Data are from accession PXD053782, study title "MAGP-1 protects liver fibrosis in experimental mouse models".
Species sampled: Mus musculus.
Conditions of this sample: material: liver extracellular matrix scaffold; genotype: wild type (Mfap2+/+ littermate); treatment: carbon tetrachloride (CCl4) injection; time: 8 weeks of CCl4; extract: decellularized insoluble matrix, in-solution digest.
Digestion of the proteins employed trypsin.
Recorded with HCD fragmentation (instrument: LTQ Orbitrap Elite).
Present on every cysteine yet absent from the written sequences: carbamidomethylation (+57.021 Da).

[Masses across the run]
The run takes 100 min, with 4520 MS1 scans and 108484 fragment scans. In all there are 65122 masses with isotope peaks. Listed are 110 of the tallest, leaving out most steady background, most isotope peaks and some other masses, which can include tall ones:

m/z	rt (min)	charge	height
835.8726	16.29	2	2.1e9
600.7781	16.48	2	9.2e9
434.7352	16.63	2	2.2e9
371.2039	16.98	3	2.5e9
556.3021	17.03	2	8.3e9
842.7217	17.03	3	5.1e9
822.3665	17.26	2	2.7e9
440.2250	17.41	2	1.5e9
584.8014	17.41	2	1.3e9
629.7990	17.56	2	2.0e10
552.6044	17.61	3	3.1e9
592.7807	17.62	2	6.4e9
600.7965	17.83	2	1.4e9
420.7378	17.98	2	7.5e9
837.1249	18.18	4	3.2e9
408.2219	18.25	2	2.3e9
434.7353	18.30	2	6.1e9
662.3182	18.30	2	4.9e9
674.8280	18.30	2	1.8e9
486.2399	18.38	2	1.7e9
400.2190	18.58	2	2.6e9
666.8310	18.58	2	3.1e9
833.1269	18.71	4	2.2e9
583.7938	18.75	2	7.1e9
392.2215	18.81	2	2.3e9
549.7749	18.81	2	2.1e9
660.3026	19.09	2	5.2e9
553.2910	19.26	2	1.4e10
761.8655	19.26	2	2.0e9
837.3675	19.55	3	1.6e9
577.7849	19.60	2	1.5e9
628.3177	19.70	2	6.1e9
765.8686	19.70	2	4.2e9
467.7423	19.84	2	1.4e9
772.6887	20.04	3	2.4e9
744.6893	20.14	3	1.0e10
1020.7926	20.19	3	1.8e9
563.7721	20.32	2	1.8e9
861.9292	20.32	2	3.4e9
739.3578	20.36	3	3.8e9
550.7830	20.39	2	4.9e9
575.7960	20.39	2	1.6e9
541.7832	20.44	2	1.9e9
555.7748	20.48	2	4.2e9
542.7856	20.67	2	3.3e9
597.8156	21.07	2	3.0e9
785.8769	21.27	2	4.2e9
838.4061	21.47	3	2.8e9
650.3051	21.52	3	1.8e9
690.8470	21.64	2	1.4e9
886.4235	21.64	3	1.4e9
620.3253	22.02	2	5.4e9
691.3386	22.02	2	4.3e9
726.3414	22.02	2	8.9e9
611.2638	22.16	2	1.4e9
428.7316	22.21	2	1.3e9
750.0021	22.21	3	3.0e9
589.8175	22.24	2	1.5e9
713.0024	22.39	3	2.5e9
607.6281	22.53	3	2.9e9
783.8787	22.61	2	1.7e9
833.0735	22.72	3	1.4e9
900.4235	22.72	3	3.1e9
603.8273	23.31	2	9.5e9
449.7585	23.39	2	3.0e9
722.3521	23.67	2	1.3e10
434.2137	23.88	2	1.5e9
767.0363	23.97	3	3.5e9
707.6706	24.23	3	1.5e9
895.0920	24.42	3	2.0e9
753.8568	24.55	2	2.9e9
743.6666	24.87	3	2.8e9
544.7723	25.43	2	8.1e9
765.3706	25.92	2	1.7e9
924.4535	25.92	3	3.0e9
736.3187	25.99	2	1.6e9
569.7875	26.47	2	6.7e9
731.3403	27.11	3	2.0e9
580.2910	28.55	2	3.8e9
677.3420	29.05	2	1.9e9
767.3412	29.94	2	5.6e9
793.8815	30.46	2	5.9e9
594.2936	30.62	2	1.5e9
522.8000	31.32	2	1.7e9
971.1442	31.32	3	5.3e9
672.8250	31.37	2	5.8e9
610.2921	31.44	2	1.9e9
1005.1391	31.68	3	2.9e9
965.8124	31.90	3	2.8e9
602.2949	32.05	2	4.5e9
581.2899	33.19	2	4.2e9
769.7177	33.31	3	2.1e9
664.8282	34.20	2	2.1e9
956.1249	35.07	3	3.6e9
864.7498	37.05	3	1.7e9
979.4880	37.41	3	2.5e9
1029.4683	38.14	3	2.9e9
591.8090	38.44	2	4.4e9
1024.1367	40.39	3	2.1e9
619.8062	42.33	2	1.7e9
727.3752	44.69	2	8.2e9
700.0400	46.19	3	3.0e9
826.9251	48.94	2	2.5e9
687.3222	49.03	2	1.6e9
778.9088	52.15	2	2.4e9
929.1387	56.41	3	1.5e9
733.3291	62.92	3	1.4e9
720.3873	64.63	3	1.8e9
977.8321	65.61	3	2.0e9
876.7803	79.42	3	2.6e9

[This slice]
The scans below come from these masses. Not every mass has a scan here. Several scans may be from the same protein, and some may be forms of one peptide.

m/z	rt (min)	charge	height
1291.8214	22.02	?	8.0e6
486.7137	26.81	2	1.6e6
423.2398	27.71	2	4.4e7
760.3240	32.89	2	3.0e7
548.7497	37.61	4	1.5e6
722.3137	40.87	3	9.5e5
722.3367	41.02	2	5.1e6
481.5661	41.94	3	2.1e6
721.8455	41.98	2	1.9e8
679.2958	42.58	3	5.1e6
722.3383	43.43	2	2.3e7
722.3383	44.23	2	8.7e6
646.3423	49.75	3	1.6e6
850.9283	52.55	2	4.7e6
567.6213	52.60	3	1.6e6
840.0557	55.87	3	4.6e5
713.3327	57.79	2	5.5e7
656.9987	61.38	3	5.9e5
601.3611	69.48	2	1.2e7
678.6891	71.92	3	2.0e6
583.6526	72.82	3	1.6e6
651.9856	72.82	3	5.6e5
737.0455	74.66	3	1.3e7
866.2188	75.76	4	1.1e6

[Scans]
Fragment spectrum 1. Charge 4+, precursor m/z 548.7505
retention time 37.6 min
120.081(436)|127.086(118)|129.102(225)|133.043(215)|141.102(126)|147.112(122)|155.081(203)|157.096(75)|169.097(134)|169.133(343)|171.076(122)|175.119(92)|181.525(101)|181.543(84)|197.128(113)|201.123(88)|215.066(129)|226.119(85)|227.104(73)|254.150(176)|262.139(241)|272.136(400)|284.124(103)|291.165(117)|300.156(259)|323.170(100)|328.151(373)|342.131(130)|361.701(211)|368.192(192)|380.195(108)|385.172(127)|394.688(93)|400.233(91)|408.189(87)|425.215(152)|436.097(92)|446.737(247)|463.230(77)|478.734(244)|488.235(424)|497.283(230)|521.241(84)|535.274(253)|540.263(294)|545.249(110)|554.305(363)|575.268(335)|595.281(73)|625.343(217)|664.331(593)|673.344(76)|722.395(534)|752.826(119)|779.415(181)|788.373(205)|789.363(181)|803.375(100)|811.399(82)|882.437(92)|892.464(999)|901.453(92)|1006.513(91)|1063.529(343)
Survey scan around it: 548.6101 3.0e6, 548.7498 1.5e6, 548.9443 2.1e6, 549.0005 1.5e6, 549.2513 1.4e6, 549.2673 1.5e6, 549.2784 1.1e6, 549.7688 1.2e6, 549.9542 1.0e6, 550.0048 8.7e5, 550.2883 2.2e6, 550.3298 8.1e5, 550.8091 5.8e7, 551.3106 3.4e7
Proposed sequence: RN[Deamidated]SWKDPALCCDLSPEDK (0.99)
Peaks accounted for: y(1)-H2O (129.10); imm. C(cam) (133.04); y(1) (147.11); y(2) (262.14); b(2) (272.14); DPA internal (284.12); PED internal (342.13); b(6)²⁺ (394.69); CCD internal (436.10); b(8)²⁺ (478.73); y(4) (488.24); b(9)²⁺ (535.27); b(4) (545.25); y(5) (575.27); b(5) (673.34); b(12)²⁺ (752.83); b(6) (788.37); y(7) (803.38)

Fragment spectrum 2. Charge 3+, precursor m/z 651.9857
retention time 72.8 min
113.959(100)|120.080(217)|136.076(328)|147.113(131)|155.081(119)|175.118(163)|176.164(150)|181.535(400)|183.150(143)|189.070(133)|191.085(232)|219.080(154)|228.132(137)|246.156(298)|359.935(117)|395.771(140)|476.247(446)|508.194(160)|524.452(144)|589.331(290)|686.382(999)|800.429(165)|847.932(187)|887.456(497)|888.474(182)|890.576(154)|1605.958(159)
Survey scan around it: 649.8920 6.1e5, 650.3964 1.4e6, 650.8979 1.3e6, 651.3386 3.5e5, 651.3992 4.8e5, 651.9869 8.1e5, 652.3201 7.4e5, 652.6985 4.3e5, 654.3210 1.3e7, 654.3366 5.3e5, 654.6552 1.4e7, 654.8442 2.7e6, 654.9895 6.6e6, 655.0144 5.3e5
Proposed sequence: YGMTEIGMALSNPLTEAR (0.90)
Peaks accounted for: imm. Y (136.08); y(1) (175.12); GM internal (189.07); y(2) (246.16); y(4) (476.25); y(5) (589.33); y(6) (686.38); y(7) (800.43); y(8) (887.46)

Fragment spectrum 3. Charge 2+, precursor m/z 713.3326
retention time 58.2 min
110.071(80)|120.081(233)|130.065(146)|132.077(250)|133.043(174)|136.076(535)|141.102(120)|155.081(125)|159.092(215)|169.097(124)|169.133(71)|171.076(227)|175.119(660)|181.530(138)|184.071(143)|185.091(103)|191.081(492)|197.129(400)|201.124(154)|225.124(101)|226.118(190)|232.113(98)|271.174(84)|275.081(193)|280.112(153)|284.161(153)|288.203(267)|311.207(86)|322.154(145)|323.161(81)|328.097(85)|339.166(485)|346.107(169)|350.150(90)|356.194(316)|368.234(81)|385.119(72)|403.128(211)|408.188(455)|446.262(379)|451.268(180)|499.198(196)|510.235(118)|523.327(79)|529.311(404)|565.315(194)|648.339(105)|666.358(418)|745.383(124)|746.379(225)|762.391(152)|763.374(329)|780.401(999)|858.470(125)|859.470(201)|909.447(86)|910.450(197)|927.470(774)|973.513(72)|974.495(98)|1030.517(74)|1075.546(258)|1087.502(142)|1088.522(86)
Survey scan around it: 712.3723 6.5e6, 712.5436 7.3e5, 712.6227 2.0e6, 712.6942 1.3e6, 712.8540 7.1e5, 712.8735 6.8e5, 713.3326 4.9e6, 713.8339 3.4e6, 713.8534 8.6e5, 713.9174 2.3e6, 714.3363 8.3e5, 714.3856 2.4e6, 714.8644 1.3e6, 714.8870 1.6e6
Proposed sequence: [Gln->pyro-Glu]-QINCFNTNYLR (0.99)
Peaks accounted for: imm. F (120.08); imm. C(cam) (133.04); imm. Y (136.08); y(1) (175.12); a(2) (197.13); b(2) (225.12); y(2)-NH3 (271.17); NC internal (275.08); y(2) (288.20); b(3) (339.17); y(3) (451.27); b(4) (499.20); y(4) (565.32); y(5) (666.36); y(6)-H2O (762.39); y(6)-NH3 (763.37); y(6) (780.40); y(7)-NH3 (910.45); y(7) (927.47); y(8) (1087.50)

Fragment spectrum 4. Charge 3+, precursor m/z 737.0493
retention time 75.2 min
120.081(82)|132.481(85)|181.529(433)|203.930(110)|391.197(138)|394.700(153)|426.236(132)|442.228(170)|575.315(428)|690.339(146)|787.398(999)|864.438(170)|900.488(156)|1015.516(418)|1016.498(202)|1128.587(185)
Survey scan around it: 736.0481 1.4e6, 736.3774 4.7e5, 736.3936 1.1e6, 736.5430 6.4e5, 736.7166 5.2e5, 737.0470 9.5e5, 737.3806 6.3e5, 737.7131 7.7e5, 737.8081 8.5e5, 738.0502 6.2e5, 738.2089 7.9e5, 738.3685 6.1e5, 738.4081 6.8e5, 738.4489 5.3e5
Proposed sequence: VDLNVDPSLQIDIPDALSER (0.90)
Peaks accounted for: y(3) (391.20); PSLQ internal (426.24); b(4) (442.23); y(5) (575.32); y(6) (690.34); y(7) (787.40); y(8) (900.49); y(9) (1015.52); y(10) (1128.59)

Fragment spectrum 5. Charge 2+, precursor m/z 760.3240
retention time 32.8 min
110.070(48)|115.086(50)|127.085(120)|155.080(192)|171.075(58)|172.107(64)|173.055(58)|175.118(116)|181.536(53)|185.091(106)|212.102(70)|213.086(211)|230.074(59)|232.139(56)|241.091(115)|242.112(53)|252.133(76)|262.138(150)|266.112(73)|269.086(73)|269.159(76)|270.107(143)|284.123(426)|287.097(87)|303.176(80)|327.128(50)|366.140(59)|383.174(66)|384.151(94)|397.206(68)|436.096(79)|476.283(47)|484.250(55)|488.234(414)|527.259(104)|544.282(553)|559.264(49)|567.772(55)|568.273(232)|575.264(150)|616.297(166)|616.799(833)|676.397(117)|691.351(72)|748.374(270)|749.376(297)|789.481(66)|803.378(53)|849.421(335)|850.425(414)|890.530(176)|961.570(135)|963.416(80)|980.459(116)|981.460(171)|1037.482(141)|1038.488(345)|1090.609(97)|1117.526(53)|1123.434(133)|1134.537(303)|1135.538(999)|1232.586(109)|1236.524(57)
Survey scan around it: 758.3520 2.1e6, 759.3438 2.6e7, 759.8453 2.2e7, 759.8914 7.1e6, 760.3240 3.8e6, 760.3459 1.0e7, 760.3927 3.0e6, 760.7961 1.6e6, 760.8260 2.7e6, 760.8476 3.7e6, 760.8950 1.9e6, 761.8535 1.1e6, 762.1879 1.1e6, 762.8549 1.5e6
Relative to scan 1, the neutral mass is about 672.34 Da lighter. The peaks in common include scan 1's y(2), y(4), y(5) and y(7).
Proposed sequence: DPALCCDLSPEDK (0.99)
Peaks accounted for: a(2) (185.09); b(2) (213.09); y(2) (262.14); b(3)-H2O (266.11); b(3) (284.12); b(4) (397.21); y(4) (488.23); y(5) (575.26); y(7) (803.38); y(9) (1123.43); y(10) (1236.52)
Likely also present: GDGGPPGM[Oxidation]TGFPGAAGR/2 at m/z 759.34, with b(2) (173.06); y(1) (175.12); b(3) (230.07); y(2) (232.14); b(4) (287.10); y(3) (303.18); b(5) (384.15); y(10) (980.46); y(11) (1037.48); y(12) (1134.54)

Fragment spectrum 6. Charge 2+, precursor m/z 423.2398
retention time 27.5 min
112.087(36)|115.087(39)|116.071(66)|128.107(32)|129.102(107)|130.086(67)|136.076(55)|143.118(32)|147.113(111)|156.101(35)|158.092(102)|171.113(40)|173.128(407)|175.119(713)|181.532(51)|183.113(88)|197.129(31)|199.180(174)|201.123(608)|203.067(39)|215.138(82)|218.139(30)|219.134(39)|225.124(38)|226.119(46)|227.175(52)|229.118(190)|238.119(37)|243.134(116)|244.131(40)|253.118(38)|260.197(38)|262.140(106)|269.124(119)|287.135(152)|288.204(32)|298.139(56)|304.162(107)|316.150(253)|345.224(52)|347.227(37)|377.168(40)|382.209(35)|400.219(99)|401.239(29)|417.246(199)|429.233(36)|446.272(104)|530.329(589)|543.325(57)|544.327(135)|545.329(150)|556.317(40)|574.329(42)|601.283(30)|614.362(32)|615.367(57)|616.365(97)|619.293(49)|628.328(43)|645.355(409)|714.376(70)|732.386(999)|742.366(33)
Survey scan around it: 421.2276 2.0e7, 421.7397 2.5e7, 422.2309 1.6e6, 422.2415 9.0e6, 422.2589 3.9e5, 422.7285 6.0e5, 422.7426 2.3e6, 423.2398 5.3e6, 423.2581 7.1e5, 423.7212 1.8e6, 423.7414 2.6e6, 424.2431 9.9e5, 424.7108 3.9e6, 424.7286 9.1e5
Proposed sequence: ISDLIER (0.99)
Peaks accounted for: imm. R-NH3 (112.09); y(1)-NH3 (158.09); a(2) (173.13); y(1) (175.12); b(2)-H2O (183.11); LI-CO internal (199.18); b(2) (201.12); SD internal (203.07); IE-CO internal (215.14); IE-H2O internal (225.12); LI internal (227.18); IE internal (243.13); y(2)-NH3 (287.14); b(3)-H2O (298.14); y(2) (304.16); b(3) (316.15); y(3)-NH3 (400.22); a(4) (401.24); y(3) (417.25); b(4) (429.23); y(4) (530.33); y(5)-NH3 (628.33); y(5) (645.36); y(6)-H2O (714.38); y(6) (732.39)
Likely also present: DLAPTGIR/2 at m/z 421.74, with b(2) (229.12); y(2) (288.20); y(3) (345.22); y(4) (446.27); y(5) (543.33); y(6) (614.36)

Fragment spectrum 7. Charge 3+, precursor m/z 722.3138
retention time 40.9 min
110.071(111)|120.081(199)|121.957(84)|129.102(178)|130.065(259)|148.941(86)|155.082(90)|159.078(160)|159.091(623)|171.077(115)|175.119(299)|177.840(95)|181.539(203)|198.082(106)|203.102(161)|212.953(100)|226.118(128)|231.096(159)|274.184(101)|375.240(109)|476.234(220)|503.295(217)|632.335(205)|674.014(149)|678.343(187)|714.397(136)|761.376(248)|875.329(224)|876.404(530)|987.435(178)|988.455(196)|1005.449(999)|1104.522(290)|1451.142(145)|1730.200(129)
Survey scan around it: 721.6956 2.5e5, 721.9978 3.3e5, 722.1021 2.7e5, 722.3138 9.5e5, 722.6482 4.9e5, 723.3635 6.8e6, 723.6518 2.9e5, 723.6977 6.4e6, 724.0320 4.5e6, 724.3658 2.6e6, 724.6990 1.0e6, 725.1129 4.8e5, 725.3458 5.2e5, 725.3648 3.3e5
Proposed sequence: TEQDETGNWVEDEEQTVR (0.99)
Peaks accounted for: TG internal (159.08); imm. W (159.09); y(1) (175.12); a(2) (203.10); b(2) (231.10); y(2) (274.18); y(3) (375.24); y(4) (503.30); y(5) (632.34); y(6) (761.38); b(8) (875.33); y(7) (876.40); y(8)-H2O (987.44); y(8) (1005.45); y(9) (1104.52)

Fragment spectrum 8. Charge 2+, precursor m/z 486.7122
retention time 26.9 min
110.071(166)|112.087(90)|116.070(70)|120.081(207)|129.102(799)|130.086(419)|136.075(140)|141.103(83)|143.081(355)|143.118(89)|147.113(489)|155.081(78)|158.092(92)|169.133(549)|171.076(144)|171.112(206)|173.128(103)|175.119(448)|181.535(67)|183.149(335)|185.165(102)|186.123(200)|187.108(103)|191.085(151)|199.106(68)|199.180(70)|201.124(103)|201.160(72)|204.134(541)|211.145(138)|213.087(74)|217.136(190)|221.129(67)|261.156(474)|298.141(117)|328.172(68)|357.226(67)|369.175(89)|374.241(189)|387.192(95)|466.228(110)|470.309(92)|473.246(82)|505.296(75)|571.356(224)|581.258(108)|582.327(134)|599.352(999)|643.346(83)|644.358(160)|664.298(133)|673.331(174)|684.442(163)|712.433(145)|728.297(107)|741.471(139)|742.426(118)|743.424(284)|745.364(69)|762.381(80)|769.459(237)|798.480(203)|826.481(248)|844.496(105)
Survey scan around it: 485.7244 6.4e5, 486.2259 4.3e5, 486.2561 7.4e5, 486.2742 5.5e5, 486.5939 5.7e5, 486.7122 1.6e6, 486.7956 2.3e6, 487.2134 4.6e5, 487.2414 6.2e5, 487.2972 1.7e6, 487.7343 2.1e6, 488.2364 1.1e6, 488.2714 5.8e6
Proposed sequence: LMM[Oxidation]DFDGK (0.95)
Peaks accounted for: imm. F (120.08); y(1)-H2O (129.10); y(1)-NH3 (130.09); y(1) (147.11); y(2)-H2O (186.12); y(2)-NH3 (187.11); y(2) (204.13); a(2) (217.14); y(4) (466.23); y(5) (581.26); y(6)-CH4SO (664.30); y(6) (728.30)

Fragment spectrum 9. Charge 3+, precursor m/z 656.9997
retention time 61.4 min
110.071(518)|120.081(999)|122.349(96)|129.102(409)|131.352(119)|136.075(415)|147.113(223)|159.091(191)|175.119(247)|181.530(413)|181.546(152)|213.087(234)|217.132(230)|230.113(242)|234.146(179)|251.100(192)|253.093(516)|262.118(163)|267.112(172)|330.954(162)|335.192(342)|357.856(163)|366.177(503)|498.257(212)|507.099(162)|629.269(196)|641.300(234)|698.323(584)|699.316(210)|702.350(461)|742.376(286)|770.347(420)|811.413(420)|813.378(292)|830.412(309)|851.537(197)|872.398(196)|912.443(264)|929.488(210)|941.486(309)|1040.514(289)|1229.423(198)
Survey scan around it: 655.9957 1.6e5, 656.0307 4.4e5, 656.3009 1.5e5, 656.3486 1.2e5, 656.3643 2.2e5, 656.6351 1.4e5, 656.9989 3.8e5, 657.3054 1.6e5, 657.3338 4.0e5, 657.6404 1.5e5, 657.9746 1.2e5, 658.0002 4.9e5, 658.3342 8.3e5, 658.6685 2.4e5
Proposed sequence: DHIFQGLTQVQGFYTSK (0.99)
Peaks accounted for: imm. H (110.07); imm. F (120.08); y(1)-H2O (129.10); imm. Y (136.08); y(1) (147.11); TQ internal (230.11); y(2) (234.15); b(2) (253.09); y(3) (335.19); b(3) (366.18); y(4) (498.26); b(5) (641.30); b(6) (698.32); y(6) (702.35); b(7) (811.41); y(7)-NH3 (813.38); y(7) (830.41); b(8) (912.44); y(8) (929.49); b(9) (1040.51)

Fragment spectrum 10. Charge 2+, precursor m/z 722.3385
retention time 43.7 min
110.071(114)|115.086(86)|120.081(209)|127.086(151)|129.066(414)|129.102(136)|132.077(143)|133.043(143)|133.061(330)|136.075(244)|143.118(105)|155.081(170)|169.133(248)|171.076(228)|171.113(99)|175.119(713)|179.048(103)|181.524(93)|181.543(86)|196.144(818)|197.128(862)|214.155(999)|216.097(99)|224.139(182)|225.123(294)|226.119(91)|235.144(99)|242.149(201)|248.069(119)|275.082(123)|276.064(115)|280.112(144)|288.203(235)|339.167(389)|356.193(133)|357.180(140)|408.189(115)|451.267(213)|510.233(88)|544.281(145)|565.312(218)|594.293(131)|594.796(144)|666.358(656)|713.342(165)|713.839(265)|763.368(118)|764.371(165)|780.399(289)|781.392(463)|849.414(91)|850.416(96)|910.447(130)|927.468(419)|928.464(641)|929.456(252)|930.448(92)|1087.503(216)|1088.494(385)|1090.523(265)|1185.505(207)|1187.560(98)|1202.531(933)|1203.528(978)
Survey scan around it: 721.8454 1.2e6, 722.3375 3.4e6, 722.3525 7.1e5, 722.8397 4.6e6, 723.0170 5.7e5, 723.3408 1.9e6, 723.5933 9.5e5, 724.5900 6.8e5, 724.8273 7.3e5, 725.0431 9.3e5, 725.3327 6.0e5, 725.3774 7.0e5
Compared with scan 3, this peptide measures about 18.01 Da heavier. Recurring here: that scan's y(1), y(2), y(3), y(4), y(5), y(6), y(7) and y(8). Shifted by that mass: scan 3's b(3) to 357.18.
Proposed sequence: QIN[Deamidated]CFNTNYLR (0.60) or QINCFN[Deamidated]TNYLR (0.35)
Peaks accounted for (first sequence): imm. F (120.08); imm. C(cam) (133.04); imm. Y (136.08); y(1) (175.12); a(2) (214.16); NT internal (216.10); b(2)-H2O (224.14); b(2)-NH3 (225.12); b(2) (242.15); N[Deamidated]C-CO internal (248.07); N[Deamidated]C internal (276.06); y(2) (288.20); b(3)-H2O (339.17); b(3) (357.18); y(3) (451.27); y(4) (565.31); y(5) (666.36); precursor-H2O²⁺ (713.34); precursor-H2O²⁺ 13C (713.84); y(6)-NH3 (763.37); y(6) (780.40); y(7)-NH3 (910.45); y(7) (927.47); y(8) (1087.50); y(9)-NH3 (1185.51); y(9) (1202.53); y(9) 13C (1203.53)

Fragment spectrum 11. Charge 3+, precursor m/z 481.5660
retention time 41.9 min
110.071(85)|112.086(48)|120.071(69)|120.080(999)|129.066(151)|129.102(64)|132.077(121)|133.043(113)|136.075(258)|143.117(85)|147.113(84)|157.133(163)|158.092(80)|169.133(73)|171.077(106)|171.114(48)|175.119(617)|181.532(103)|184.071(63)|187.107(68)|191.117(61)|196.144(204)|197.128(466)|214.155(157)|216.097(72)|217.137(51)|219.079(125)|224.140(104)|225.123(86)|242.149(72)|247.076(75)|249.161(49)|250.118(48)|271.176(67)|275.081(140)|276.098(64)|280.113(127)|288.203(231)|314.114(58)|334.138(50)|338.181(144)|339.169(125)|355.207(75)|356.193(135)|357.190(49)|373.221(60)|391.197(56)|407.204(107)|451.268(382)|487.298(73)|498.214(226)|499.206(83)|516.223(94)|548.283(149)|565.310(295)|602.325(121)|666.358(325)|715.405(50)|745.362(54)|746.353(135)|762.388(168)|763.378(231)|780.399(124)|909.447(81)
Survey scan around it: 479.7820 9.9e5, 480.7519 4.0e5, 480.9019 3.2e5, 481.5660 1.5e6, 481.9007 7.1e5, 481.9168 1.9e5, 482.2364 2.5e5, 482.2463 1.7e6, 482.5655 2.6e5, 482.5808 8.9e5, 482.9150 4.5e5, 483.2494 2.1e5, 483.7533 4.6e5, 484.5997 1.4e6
Relative to scan 3, the neutral mass is about 17.03 Da heavier. The peaks in common include that scan's y(1), y(2), y(3), y(4), y(5) and y(6). Moved by the same mass: scan 3's b(2) to 242.15, b(3) to 356.19, b(4) to 516.22.
Proposed sequence: QINCFNTNYLR (0.99)
Peaks accounted for: imm. R-NH3 (112.09); imm. F (120.08); imm. C(cam) (133.04); imm. Y (136.08); y(1)-NH3 (158.09); y(1) (175.12); a(2) (214.16); NT internal (216.10); b(2)-H2O (224.14); b(2)-NH3 (225.12); b(2) (242.15); y(2)-NH3 (271.18); NC internal (275.08); y(2) (288.20); b(3)-H2O (338.18); b(3)-NH3 (339.17); b(3) (356.19); NYL internal (391.20); y(3) (451.27); b(4)-H2O (498.21); b(4) (516.22); y(4)-NH3 (548.28); y(4) (565.31); y(5) (666.36); y(6)-H2O (762.39); y(6)-NH3 (763.38); y(6) (780.40)

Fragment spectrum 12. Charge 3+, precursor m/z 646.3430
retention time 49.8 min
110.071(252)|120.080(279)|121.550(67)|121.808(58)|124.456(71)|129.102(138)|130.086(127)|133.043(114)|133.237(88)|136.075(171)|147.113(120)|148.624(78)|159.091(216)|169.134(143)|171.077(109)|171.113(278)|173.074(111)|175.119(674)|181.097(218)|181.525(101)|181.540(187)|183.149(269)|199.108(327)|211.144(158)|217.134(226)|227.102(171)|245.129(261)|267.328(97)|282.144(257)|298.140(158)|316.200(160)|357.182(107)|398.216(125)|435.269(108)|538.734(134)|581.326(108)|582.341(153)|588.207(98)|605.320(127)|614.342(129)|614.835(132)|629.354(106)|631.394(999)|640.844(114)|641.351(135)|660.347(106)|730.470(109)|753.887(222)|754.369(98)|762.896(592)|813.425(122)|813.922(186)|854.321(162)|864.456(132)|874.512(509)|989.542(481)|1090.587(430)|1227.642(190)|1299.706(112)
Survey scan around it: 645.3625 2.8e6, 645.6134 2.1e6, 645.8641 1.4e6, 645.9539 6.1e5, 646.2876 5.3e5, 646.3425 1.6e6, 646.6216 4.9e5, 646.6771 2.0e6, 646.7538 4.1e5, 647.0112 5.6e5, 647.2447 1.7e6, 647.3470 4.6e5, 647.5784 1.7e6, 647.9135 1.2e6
Proposed sequence: LPTTPEAHTDGSVPVFIR (0.99)
Peaks accounted for: imm. H (110.07); imm. F (120.08); PT-CO internal (171.11); y(1) (175.12); PT-H2O internal (181.10); a(2) (183.15); PT internal (199.11); b(2) (211.14); PE internal (227.10); PEA internal (298.14); y(5)²⁺ (316.20); y(3) (435.27); y(11)-H2O²⁺ (605.32); y(5) (631.39); y(12)-H2O²⁺ (640.84); y(12)-H2O²⁺ 13C (641.35); y(6) (730.47); y(14)-H2O²⁺ (753.89); y(14)-NH3²⁺ (754.37); y(14)²⁺ (762.90); y(15)²⁺ (813.43); y(15)²⁺ 13C (813.92); y(8) (874.51); y(9) (989.54); y(10) (1090.59); y(11) (1227.64)

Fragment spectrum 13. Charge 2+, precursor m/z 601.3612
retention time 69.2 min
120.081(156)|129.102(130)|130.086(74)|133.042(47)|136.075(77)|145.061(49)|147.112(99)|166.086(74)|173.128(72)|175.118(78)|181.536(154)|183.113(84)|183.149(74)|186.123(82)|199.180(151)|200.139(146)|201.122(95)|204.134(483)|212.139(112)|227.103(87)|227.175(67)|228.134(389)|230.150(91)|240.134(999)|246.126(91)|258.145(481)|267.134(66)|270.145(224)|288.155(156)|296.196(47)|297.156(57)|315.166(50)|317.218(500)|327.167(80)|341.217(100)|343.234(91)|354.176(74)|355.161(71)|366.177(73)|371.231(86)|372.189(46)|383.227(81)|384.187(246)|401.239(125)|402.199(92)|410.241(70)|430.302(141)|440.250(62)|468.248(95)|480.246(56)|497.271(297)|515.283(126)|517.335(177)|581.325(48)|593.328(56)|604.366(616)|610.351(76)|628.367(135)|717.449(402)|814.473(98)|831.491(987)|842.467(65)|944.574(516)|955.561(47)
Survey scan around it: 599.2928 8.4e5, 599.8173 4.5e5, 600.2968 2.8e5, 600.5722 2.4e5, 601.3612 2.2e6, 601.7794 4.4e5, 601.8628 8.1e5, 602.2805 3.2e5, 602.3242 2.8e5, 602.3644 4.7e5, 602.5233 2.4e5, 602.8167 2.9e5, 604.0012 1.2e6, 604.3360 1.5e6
Proposed sequence: GSIINISSIIGK (0.99)
Peaks accounted for: y(1)-H2O (129.10); y(1)-NH3 (130.09); b(2) (145.06); y(1) (147.11); SI-CO internal (173.13); SI-H2O internal (183.11); y(2)-H2O (186.12); II-CO internal (199.18); IN-CO internal (200.14); SI internal (201.12); y(2) (204.13); II internal (227.18); IN internal (228.13); a(3) (230.15); b(3)-H2O (240.13); b(3) (258.15); ISS-H2O internal (270.15); ISS internal (288.16); NIS-H2O internal (297.16); NIS internal (315.17); y(3) (317.22); IIN internal (341.22); a(4) (343.23); b(4) (371.23); ISSI internal (401.24); NISS internal (402.20); y(4) (430.30); b(5)-NH3 (468.25); y(5) (517.34); b(6)-NH3 (581.33); y(6) (604.37); y(7) (717.45); y(8)-NH3 (814.47); y(8) (831.49); y(9) (944.57)

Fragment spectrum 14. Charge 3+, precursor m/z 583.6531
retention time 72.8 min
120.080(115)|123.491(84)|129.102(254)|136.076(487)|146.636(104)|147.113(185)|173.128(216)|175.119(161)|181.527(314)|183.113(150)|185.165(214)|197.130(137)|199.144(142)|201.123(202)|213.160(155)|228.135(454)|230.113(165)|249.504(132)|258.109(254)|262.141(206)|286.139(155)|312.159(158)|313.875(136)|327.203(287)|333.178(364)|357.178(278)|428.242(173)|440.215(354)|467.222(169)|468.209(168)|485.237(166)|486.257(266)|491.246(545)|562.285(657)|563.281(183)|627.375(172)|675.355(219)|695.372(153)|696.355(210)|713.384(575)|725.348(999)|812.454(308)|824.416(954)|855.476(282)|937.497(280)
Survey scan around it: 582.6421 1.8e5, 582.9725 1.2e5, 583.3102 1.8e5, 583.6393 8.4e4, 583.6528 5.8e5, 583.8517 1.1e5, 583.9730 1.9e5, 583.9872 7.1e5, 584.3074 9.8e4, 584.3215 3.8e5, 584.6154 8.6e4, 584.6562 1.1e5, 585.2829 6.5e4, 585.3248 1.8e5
Proposed sequence: VTEGVLNVIVYASAADK (0.99)
Peaks accounted for: y(1)-H2O (129.10); imm. Y (136.08); y(1) (147.11); a(2) (173.13); b(2)-H2O (183.11); VL-CO internal (185.17); b(2) (201.12); VL internal (213.16); LN internal (228.14); ASA internal (230.11); AAD internal (258.11); y(2) (262.14); EGV internal (286.14); b(3)-H2O (312.16); VLN internal (327.20); y(3) (333.18); b(5) (486.26); y(5) (491.25); y(6) (562.29); b(7)-H2O (695.37); b(7)-NH3 (696.36); b(7) (713.38); y(7) (725.35); b(8) (812.45); y(8) (824.42); y(9) (937.50)

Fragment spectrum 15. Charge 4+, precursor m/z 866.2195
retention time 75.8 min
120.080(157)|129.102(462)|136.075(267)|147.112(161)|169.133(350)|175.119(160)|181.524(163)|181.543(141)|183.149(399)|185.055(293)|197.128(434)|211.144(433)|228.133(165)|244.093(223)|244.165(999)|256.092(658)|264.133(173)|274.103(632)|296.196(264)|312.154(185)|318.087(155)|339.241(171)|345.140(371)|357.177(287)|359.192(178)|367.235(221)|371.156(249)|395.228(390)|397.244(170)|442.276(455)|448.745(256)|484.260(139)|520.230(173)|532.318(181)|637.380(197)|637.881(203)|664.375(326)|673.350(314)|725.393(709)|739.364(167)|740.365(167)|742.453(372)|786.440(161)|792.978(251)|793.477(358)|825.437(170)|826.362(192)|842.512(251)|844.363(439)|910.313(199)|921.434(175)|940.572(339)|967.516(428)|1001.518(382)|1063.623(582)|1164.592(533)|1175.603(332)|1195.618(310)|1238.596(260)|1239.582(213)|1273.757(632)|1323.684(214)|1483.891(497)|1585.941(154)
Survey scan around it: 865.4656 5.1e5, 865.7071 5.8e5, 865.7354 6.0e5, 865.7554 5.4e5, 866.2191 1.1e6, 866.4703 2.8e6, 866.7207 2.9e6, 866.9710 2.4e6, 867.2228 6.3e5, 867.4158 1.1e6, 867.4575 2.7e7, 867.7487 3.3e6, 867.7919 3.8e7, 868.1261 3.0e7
Proposed sequence: DSAAPSPIPASDSLSADPVVTPLPLPLKPGEPGLR (0.90)
Peaks accounted for: y(1) (175.12); b(2)-H2O (185.06); b(3)-H2O (256.09); b(3) (274.10); PVV internal (296.20); DPV internal (312.15); PLK internal (339.24); b(4) (345.14); SLSA internal (359.19); PASD internal (371.16); PSPI internal (395.23); PVVT internal (397.24); y(4) (442.28); y(10)²⁺ (532.32); y(12)²⁺ (637.38); y(12)²⁺ 13C (637.88); y(7) (725.39); b(8) (739.36); y(14)²⁺ (742.45); y(15)²⁺ (792.98); y(15)²⁺ 13C (793.48); y(16)²⁺ (842.51); y(18)²⁺ (940.57); y(10) (1063.62); y(12) (1273.76); y(14) (1483.89)

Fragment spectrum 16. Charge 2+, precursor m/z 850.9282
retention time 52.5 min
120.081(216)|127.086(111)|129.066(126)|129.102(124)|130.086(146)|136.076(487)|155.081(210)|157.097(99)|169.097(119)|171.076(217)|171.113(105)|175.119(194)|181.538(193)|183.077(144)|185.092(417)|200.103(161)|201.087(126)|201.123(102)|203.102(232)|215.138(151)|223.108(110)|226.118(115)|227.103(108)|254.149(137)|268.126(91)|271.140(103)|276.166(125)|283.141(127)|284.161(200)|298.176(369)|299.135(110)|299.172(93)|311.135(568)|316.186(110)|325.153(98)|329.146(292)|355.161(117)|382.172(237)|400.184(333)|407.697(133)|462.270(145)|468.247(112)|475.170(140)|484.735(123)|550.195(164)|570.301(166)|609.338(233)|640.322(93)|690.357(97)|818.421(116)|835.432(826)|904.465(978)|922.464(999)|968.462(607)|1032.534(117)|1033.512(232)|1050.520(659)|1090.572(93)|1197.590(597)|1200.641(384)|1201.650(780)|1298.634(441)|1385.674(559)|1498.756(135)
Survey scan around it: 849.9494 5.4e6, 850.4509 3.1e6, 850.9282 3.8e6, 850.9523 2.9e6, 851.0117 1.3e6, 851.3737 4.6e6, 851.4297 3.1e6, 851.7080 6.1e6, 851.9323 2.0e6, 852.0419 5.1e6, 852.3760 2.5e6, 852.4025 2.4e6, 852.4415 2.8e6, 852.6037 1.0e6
Proposed sequence: TTLSTFQSPEFSVTR (0.99)
Peaks accounted for: imm. F (120.08); y(1) (175.12); b(2)-H2O (185.09); LS internal (201.12); b(2) (203.10); TL internal (215.14); PE internal (227.10); y(2) (276.17); b(3)-H2O (298.18); b(3) (316.19); y(4) (462.27); y(5) (609.34); y(7) (835.43); y(8)-H2O (904.47); y(8) (922.46); y(9)-NH3 (1033.51); y(9) (1050.52); y(10) (1197.59); y(11) (1298.63); y(12) (1385.67); y(13) (1498.76)

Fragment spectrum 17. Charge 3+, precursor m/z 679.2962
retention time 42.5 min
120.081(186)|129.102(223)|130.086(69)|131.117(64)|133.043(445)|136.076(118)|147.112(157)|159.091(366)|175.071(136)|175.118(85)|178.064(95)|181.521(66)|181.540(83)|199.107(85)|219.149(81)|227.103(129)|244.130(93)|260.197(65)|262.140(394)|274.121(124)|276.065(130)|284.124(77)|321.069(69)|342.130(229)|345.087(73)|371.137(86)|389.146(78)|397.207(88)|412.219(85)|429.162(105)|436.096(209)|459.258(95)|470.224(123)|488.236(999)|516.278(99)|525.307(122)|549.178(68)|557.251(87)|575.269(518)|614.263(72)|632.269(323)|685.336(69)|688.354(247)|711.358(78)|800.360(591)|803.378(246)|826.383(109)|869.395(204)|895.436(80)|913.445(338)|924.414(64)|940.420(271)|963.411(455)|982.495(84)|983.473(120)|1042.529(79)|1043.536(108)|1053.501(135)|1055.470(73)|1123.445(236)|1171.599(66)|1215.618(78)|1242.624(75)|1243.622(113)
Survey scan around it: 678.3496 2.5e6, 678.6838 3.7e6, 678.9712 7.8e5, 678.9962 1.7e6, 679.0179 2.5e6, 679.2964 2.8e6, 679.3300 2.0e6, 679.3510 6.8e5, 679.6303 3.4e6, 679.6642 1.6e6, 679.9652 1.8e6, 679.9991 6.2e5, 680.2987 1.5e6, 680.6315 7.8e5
Relative to scan 1, this peptide measures about 156.11 Da lighter. The peaks in common include that scan's y(1), y(2), y(4), y(5) and y(7). Shifted by that mass: scan 1's b(4) to 389.15 (b(3) here), b(6) to 632.27 (b(5) here).
Proposed sequence: N[Deamidated]SWKDPALCCDLSPEDK (0.98)
Peaks accounted for: y(1)-H2O (129.10); y(1)-NH3 (130.09); imm. C(cam) (133.04); y(1) (147.11); imm. W (159.09); a(2) (175.07); PE-CO internal (199.11); PE internal (227.10); y(2)-H2O (244.13); y(2) (262.14); SW internal (274.12); CD internal (276.07); DPA internal (284.12); CC internal (321.07); PED internal (342.13); b(3)-H2O (371.14); b(3) (389.15); DPAL internal (397.21); KDPA internal (412.22); SPED internal (429.16); CCD internal (436.10); y(4)-H2O (470.22); y(4) (488.24); LCCD internal (549.18); y(5) (575.27); b(5)-H2O (614.26); b(5) (632.27); y(6) (688.35); b(7) (800.36); y(7) (803.38); b(8)-H2O (895.44); b(8) (913.45); y(8) (963.41); b(9)-H2O (1055.47); y(9) (1123.45)

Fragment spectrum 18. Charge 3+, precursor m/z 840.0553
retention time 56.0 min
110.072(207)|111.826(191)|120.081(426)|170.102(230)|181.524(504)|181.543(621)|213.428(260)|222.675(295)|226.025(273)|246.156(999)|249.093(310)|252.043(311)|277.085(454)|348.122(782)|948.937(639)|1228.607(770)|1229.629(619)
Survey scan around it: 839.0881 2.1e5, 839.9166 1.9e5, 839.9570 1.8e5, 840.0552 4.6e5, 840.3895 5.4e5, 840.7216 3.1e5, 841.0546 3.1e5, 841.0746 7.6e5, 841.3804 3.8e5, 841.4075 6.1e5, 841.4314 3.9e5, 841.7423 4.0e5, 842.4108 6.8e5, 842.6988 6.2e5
Proposed sequence: M[Oxidation]EAAGFTVSGADHPICPVMLGDAR (0.60)
Peaks accounted for: imm. H (110.07); imm. F (120.08); y(2) (246.16); a(2) (249.09); b(2) (277.09); b(3) (348.12); y(11) (1228.61)

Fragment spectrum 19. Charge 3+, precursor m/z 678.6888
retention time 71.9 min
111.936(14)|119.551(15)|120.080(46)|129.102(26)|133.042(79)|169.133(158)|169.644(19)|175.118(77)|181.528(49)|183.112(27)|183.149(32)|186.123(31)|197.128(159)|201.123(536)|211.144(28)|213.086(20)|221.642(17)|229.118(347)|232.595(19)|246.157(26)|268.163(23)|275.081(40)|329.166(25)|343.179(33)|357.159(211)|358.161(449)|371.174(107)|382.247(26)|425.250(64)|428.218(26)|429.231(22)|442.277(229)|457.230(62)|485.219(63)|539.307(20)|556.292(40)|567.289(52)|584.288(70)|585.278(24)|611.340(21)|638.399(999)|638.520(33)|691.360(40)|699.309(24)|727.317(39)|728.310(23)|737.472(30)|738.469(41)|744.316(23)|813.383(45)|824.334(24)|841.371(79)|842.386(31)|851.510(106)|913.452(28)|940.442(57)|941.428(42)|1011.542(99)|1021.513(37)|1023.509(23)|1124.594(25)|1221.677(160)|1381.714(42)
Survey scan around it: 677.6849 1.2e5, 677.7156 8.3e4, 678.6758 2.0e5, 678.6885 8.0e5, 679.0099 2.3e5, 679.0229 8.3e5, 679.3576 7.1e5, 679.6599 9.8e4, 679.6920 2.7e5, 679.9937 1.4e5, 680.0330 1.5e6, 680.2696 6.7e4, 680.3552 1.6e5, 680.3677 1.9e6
Proposed sequence: DIQ[Deamidated]VPVCPLCNVPVPVAR (0.99)
Peaks accounted for: imm. C(cam) (133.04); VP-CO internal (169.13); y(1) (175.12); PL-CO internal (183.15); VP internal (197.13); a(2) (201.12); PL internal (211.14); y(4)²⁺ (221.64); b(2) (229.12); y(2) (246.16); PVA internal (268.16); CN internal (275.08); PVC internal (357.16); b(3) (358.16); CPL internal (371.17); y(4)-NH3 (425.25); y(4) (442.28); b(4) (457.23); PLCN internal (485.22); PLCNV internal (584.29); y(11)²⁺ (611.34); y(6) (638.40); y(12)²⁺ (691.36); y(7) (737.47); b(7) (813.38); y(8) (851.51); y(9) (1011.54); b(9) (1023.51); y(11) (1221.68); y(12) (1381.71)

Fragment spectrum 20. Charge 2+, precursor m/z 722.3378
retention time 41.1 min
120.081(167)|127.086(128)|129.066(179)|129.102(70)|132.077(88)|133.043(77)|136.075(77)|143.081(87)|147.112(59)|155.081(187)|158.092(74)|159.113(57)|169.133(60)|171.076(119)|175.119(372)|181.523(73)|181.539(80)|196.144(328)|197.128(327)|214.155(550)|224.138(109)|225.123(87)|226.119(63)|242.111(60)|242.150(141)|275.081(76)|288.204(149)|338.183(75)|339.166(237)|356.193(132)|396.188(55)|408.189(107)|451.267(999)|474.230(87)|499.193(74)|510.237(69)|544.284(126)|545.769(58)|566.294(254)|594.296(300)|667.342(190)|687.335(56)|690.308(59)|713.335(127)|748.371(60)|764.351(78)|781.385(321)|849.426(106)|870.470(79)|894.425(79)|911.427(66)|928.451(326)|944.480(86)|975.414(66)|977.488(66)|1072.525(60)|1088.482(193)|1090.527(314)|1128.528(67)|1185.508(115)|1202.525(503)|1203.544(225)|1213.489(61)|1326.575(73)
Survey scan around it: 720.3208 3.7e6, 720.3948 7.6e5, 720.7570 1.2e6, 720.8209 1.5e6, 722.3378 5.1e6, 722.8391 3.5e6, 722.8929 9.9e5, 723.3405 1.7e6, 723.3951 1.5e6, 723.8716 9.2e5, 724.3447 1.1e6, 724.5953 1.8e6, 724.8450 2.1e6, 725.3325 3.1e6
Compared with scan 11, this peptide measures about 0.98 Da heavier. The peaks in common include scan 11's b(2), b(3), y(1), y(2) and y(3). Shifted by that mass: that scan's y(4) to 566.29, y(5) to 667.34, y(6) to 781.39.
Proposed sequence: QINCFNTN[Deamidated]YLR (0.99)
Peaks accounted for: imm. F (120.08); imm. C(cam) (133.04); imm. Y (136.08); y(1)-NH3 (158.09); y(1) (175.12); a(2) (214.16); b(2)-H2O (224.14); b(2)-NH3 (225.12); b(2) (242.15); NC internal (275.08); y(2) (288.20); b(3)-H2O (338.18); b(3)-NH3 (339.17); b(3) (356.19); y(3) (451.27); b(4)-NH3 (499.19); y(4) (566.29); y(5) (667.34); precursor-H2O²⁺ (713.34); y(6)-NH3 (764.35); y(6) (781.39); y(7)-NH3 (911.43); y(7) (928.45); y(8) (1088.48); y(9)-NH3 (1185.51); y(9) (1202.53)

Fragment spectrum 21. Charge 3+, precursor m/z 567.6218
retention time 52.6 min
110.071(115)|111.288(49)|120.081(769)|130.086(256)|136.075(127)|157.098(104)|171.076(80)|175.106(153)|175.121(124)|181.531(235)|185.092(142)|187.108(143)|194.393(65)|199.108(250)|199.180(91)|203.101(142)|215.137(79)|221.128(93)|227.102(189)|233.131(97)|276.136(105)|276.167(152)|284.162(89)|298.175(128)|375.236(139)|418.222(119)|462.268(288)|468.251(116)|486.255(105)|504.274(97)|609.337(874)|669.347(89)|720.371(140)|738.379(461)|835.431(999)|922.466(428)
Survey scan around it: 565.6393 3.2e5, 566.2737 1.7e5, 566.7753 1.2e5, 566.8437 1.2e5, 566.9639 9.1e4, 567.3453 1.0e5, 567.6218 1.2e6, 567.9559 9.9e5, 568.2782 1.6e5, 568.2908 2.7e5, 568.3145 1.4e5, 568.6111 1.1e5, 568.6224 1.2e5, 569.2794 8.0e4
Same neutral mass as scan 16, in a different charge state and at about the same time. Recurring here: scan 16's b(2), y(1), y(2), y(4), y(5), y(7) and y(8).
Proposed sequence: TTLSTFQSPEFSVTR (0.99)
Peaks accounted for: imm. F (120.08); a(2) (175.11); y(1) (175.12); b(2)-H2O (185.09); SV internal (187.11); PE-CO internal (199.11); b(2) (203.10); PE internal (227.10); FQ internal (276.14); y(2) (276.17); b(3)-H2O (298.18); y(3) (375.24); y(7)²⁺ (418.22); y(4) (462.27); b(5)-H2O (486.26); y(5) (609.34); y(6)-H2O (720.37); y(6) (738.38); y(7) (835.43); y(8) (922.47)

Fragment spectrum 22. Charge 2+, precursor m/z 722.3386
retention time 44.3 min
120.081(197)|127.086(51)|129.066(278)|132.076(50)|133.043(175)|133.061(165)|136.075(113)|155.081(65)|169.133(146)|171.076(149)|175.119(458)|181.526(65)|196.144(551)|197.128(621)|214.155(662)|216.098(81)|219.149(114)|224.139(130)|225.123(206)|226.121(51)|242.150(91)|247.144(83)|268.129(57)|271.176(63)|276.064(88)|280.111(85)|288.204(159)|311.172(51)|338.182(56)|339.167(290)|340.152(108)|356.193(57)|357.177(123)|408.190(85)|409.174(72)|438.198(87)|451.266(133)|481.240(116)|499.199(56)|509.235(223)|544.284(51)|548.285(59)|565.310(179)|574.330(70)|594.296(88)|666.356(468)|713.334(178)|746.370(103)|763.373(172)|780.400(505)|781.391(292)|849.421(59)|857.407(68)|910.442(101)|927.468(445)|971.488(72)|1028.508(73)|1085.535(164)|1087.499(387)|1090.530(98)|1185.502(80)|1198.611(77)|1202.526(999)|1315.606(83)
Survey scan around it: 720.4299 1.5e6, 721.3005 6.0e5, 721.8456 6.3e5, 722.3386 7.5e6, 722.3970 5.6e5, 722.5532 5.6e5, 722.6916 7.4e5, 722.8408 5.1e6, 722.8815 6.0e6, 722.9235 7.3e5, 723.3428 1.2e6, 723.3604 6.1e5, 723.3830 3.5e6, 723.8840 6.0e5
The same precursor as scan 20, but 3 min later. A modification may sit on another residue here, which would move the fragments between the two sites. The peaks in common include scan 20's b(2), y(1), y(2), y(3) and y(9).
Proposed sequence: QIN[Deamidated]CFNTNYLR (0.99)
Peaks accounted for: imm. F (120.08); imm. C(cam) (133.04); imm. Y (136.08); y(1) (175.12); a(2) (214.16); NT internal (216.10); b(2)-H2O (224.14); b(2)-NH3 (225.12); b(2) (242.15); y(2)-NH3 (271.18); N[Deamidated]C internal (276.06); y(2) (288.20); b(3)-H2O (339.17); b(3)-NH3 (340.15); b(3) (357.18); y(3) (451.27); b(4)-H2O (499.20); y(4)-NH3 (548.29); y(4) (565.31); y(5) (666.36); precursor-H2O²⁺ (713.33); y(6)-NH3 (763.37); y(6) (780.40); y(7)-NH3 (910.44); y(7) (927.47); y(8) (1087.50); y(9)-NH3 (1185.50); y(9) (1202.53); y(10) (1315.61)

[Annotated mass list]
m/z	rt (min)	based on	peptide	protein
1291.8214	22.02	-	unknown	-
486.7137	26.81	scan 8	LMM[Oxidation]DFDGK	Rbm47
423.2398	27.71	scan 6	ISDLIER	Fkbp15
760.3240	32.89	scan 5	DPALCCDLSPEDK	Ecm1
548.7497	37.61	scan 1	RN[Deamidated]SWKDPALCCDLSPEDK	Ecm1
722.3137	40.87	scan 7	TEQDETGNWVEDEEQTVR	Dpyd
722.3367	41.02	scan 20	QINCFNTN[Deamidated]YLR	Ecm1
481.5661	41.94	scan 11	QINCFNTNYLR	Ecm1
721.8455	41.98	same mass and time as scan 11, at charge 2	QINCFNTNYLR	Ecm1
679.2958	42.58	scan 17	N[Deamidated]SWKDPALCCDLSPEDK	Ecm1
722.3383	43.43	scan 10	QIN[Deamidated]CFNTNYLR (site uncertain)	Ecm1
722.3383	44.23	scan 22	QIN[Deamidated]CFNTNYLR	Ecm1
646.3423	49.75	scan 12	LPTTPEAHTDGSVPVFIR	Acsf3
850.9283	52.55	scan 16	TTLSTFQSPEFSVTR	Snx5
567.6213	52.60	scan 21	TTLSTFQSPEFSVTR	Snx5
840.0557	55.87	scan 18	M[Oxidation]EAAGFTVSGADHPICPVMLGDAR (uncertain)	Gcat, if the peptide is right
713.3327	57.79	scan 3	[Gln->pyro-Glu]-QINCFNTNYLR	Ecm1
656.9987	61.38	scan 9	DHIFQGLTQVQGFYTSK	Dpyd
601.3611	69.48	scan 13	GSIINISSIIGK	Hsd17b8
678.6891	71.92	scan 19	DIQ[Deamidated]VPVCPLCNVPVPVAR	Zfand2b
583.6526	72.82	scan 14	VTEGVLNVIVYASAADK	Rbm47
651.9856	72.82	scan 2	YGMTEIGMALSNPLTEAR	Acsf3
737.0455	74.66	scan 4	VDLNVDPSLQIDIPDALSER	Snx5
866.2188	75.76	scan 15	DSAAPSPIPASDSLSADPVVTPLPLPLKPGEPGLR	Fkbp15

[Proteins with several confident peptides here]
- Scans 1, 3, 5, 10, 11, 17, 20 and 22: 4 peptides of Extracellular matrix protein 1 (Ecm1, Q61508). These scans cover residues 496-524 of its 559 residues.
- Scans 2 and 12: 2 peptides of Malonate--CoA ligase ACSF3, mitochondrial (Acsf3, Q3URE1). These scans cover residues 32-49 and 355-372 of its 583 residues.
- Scans 4, 16 and 21: 2 peptides of Sorting nexin-5 (Snx5, Q9D8U8). These scans cover residues 23-42 and 53-67 of its 404 residues.
- Scans 6 and 15: 2 peptides of FK506-binding protein 15 (Fkbp15, Q6P9Q6). These scans cover residues 305-339 and 593-599 of its 1216 residues.
- Scans 7 and 9: 2 peptides of Dihydropyrimidine dehydrogenase [NADP(+)] (Dpyd, Q8CHR6). These scans cover residues 291-307 and 411-428 of its 1025 residues.
- Scans 8 and 14: 2 peptides of RNA-binding protein 47 (Rbm47, Q91WT8). These scans cover residues 102-109 and 174-190 of its 590 residues.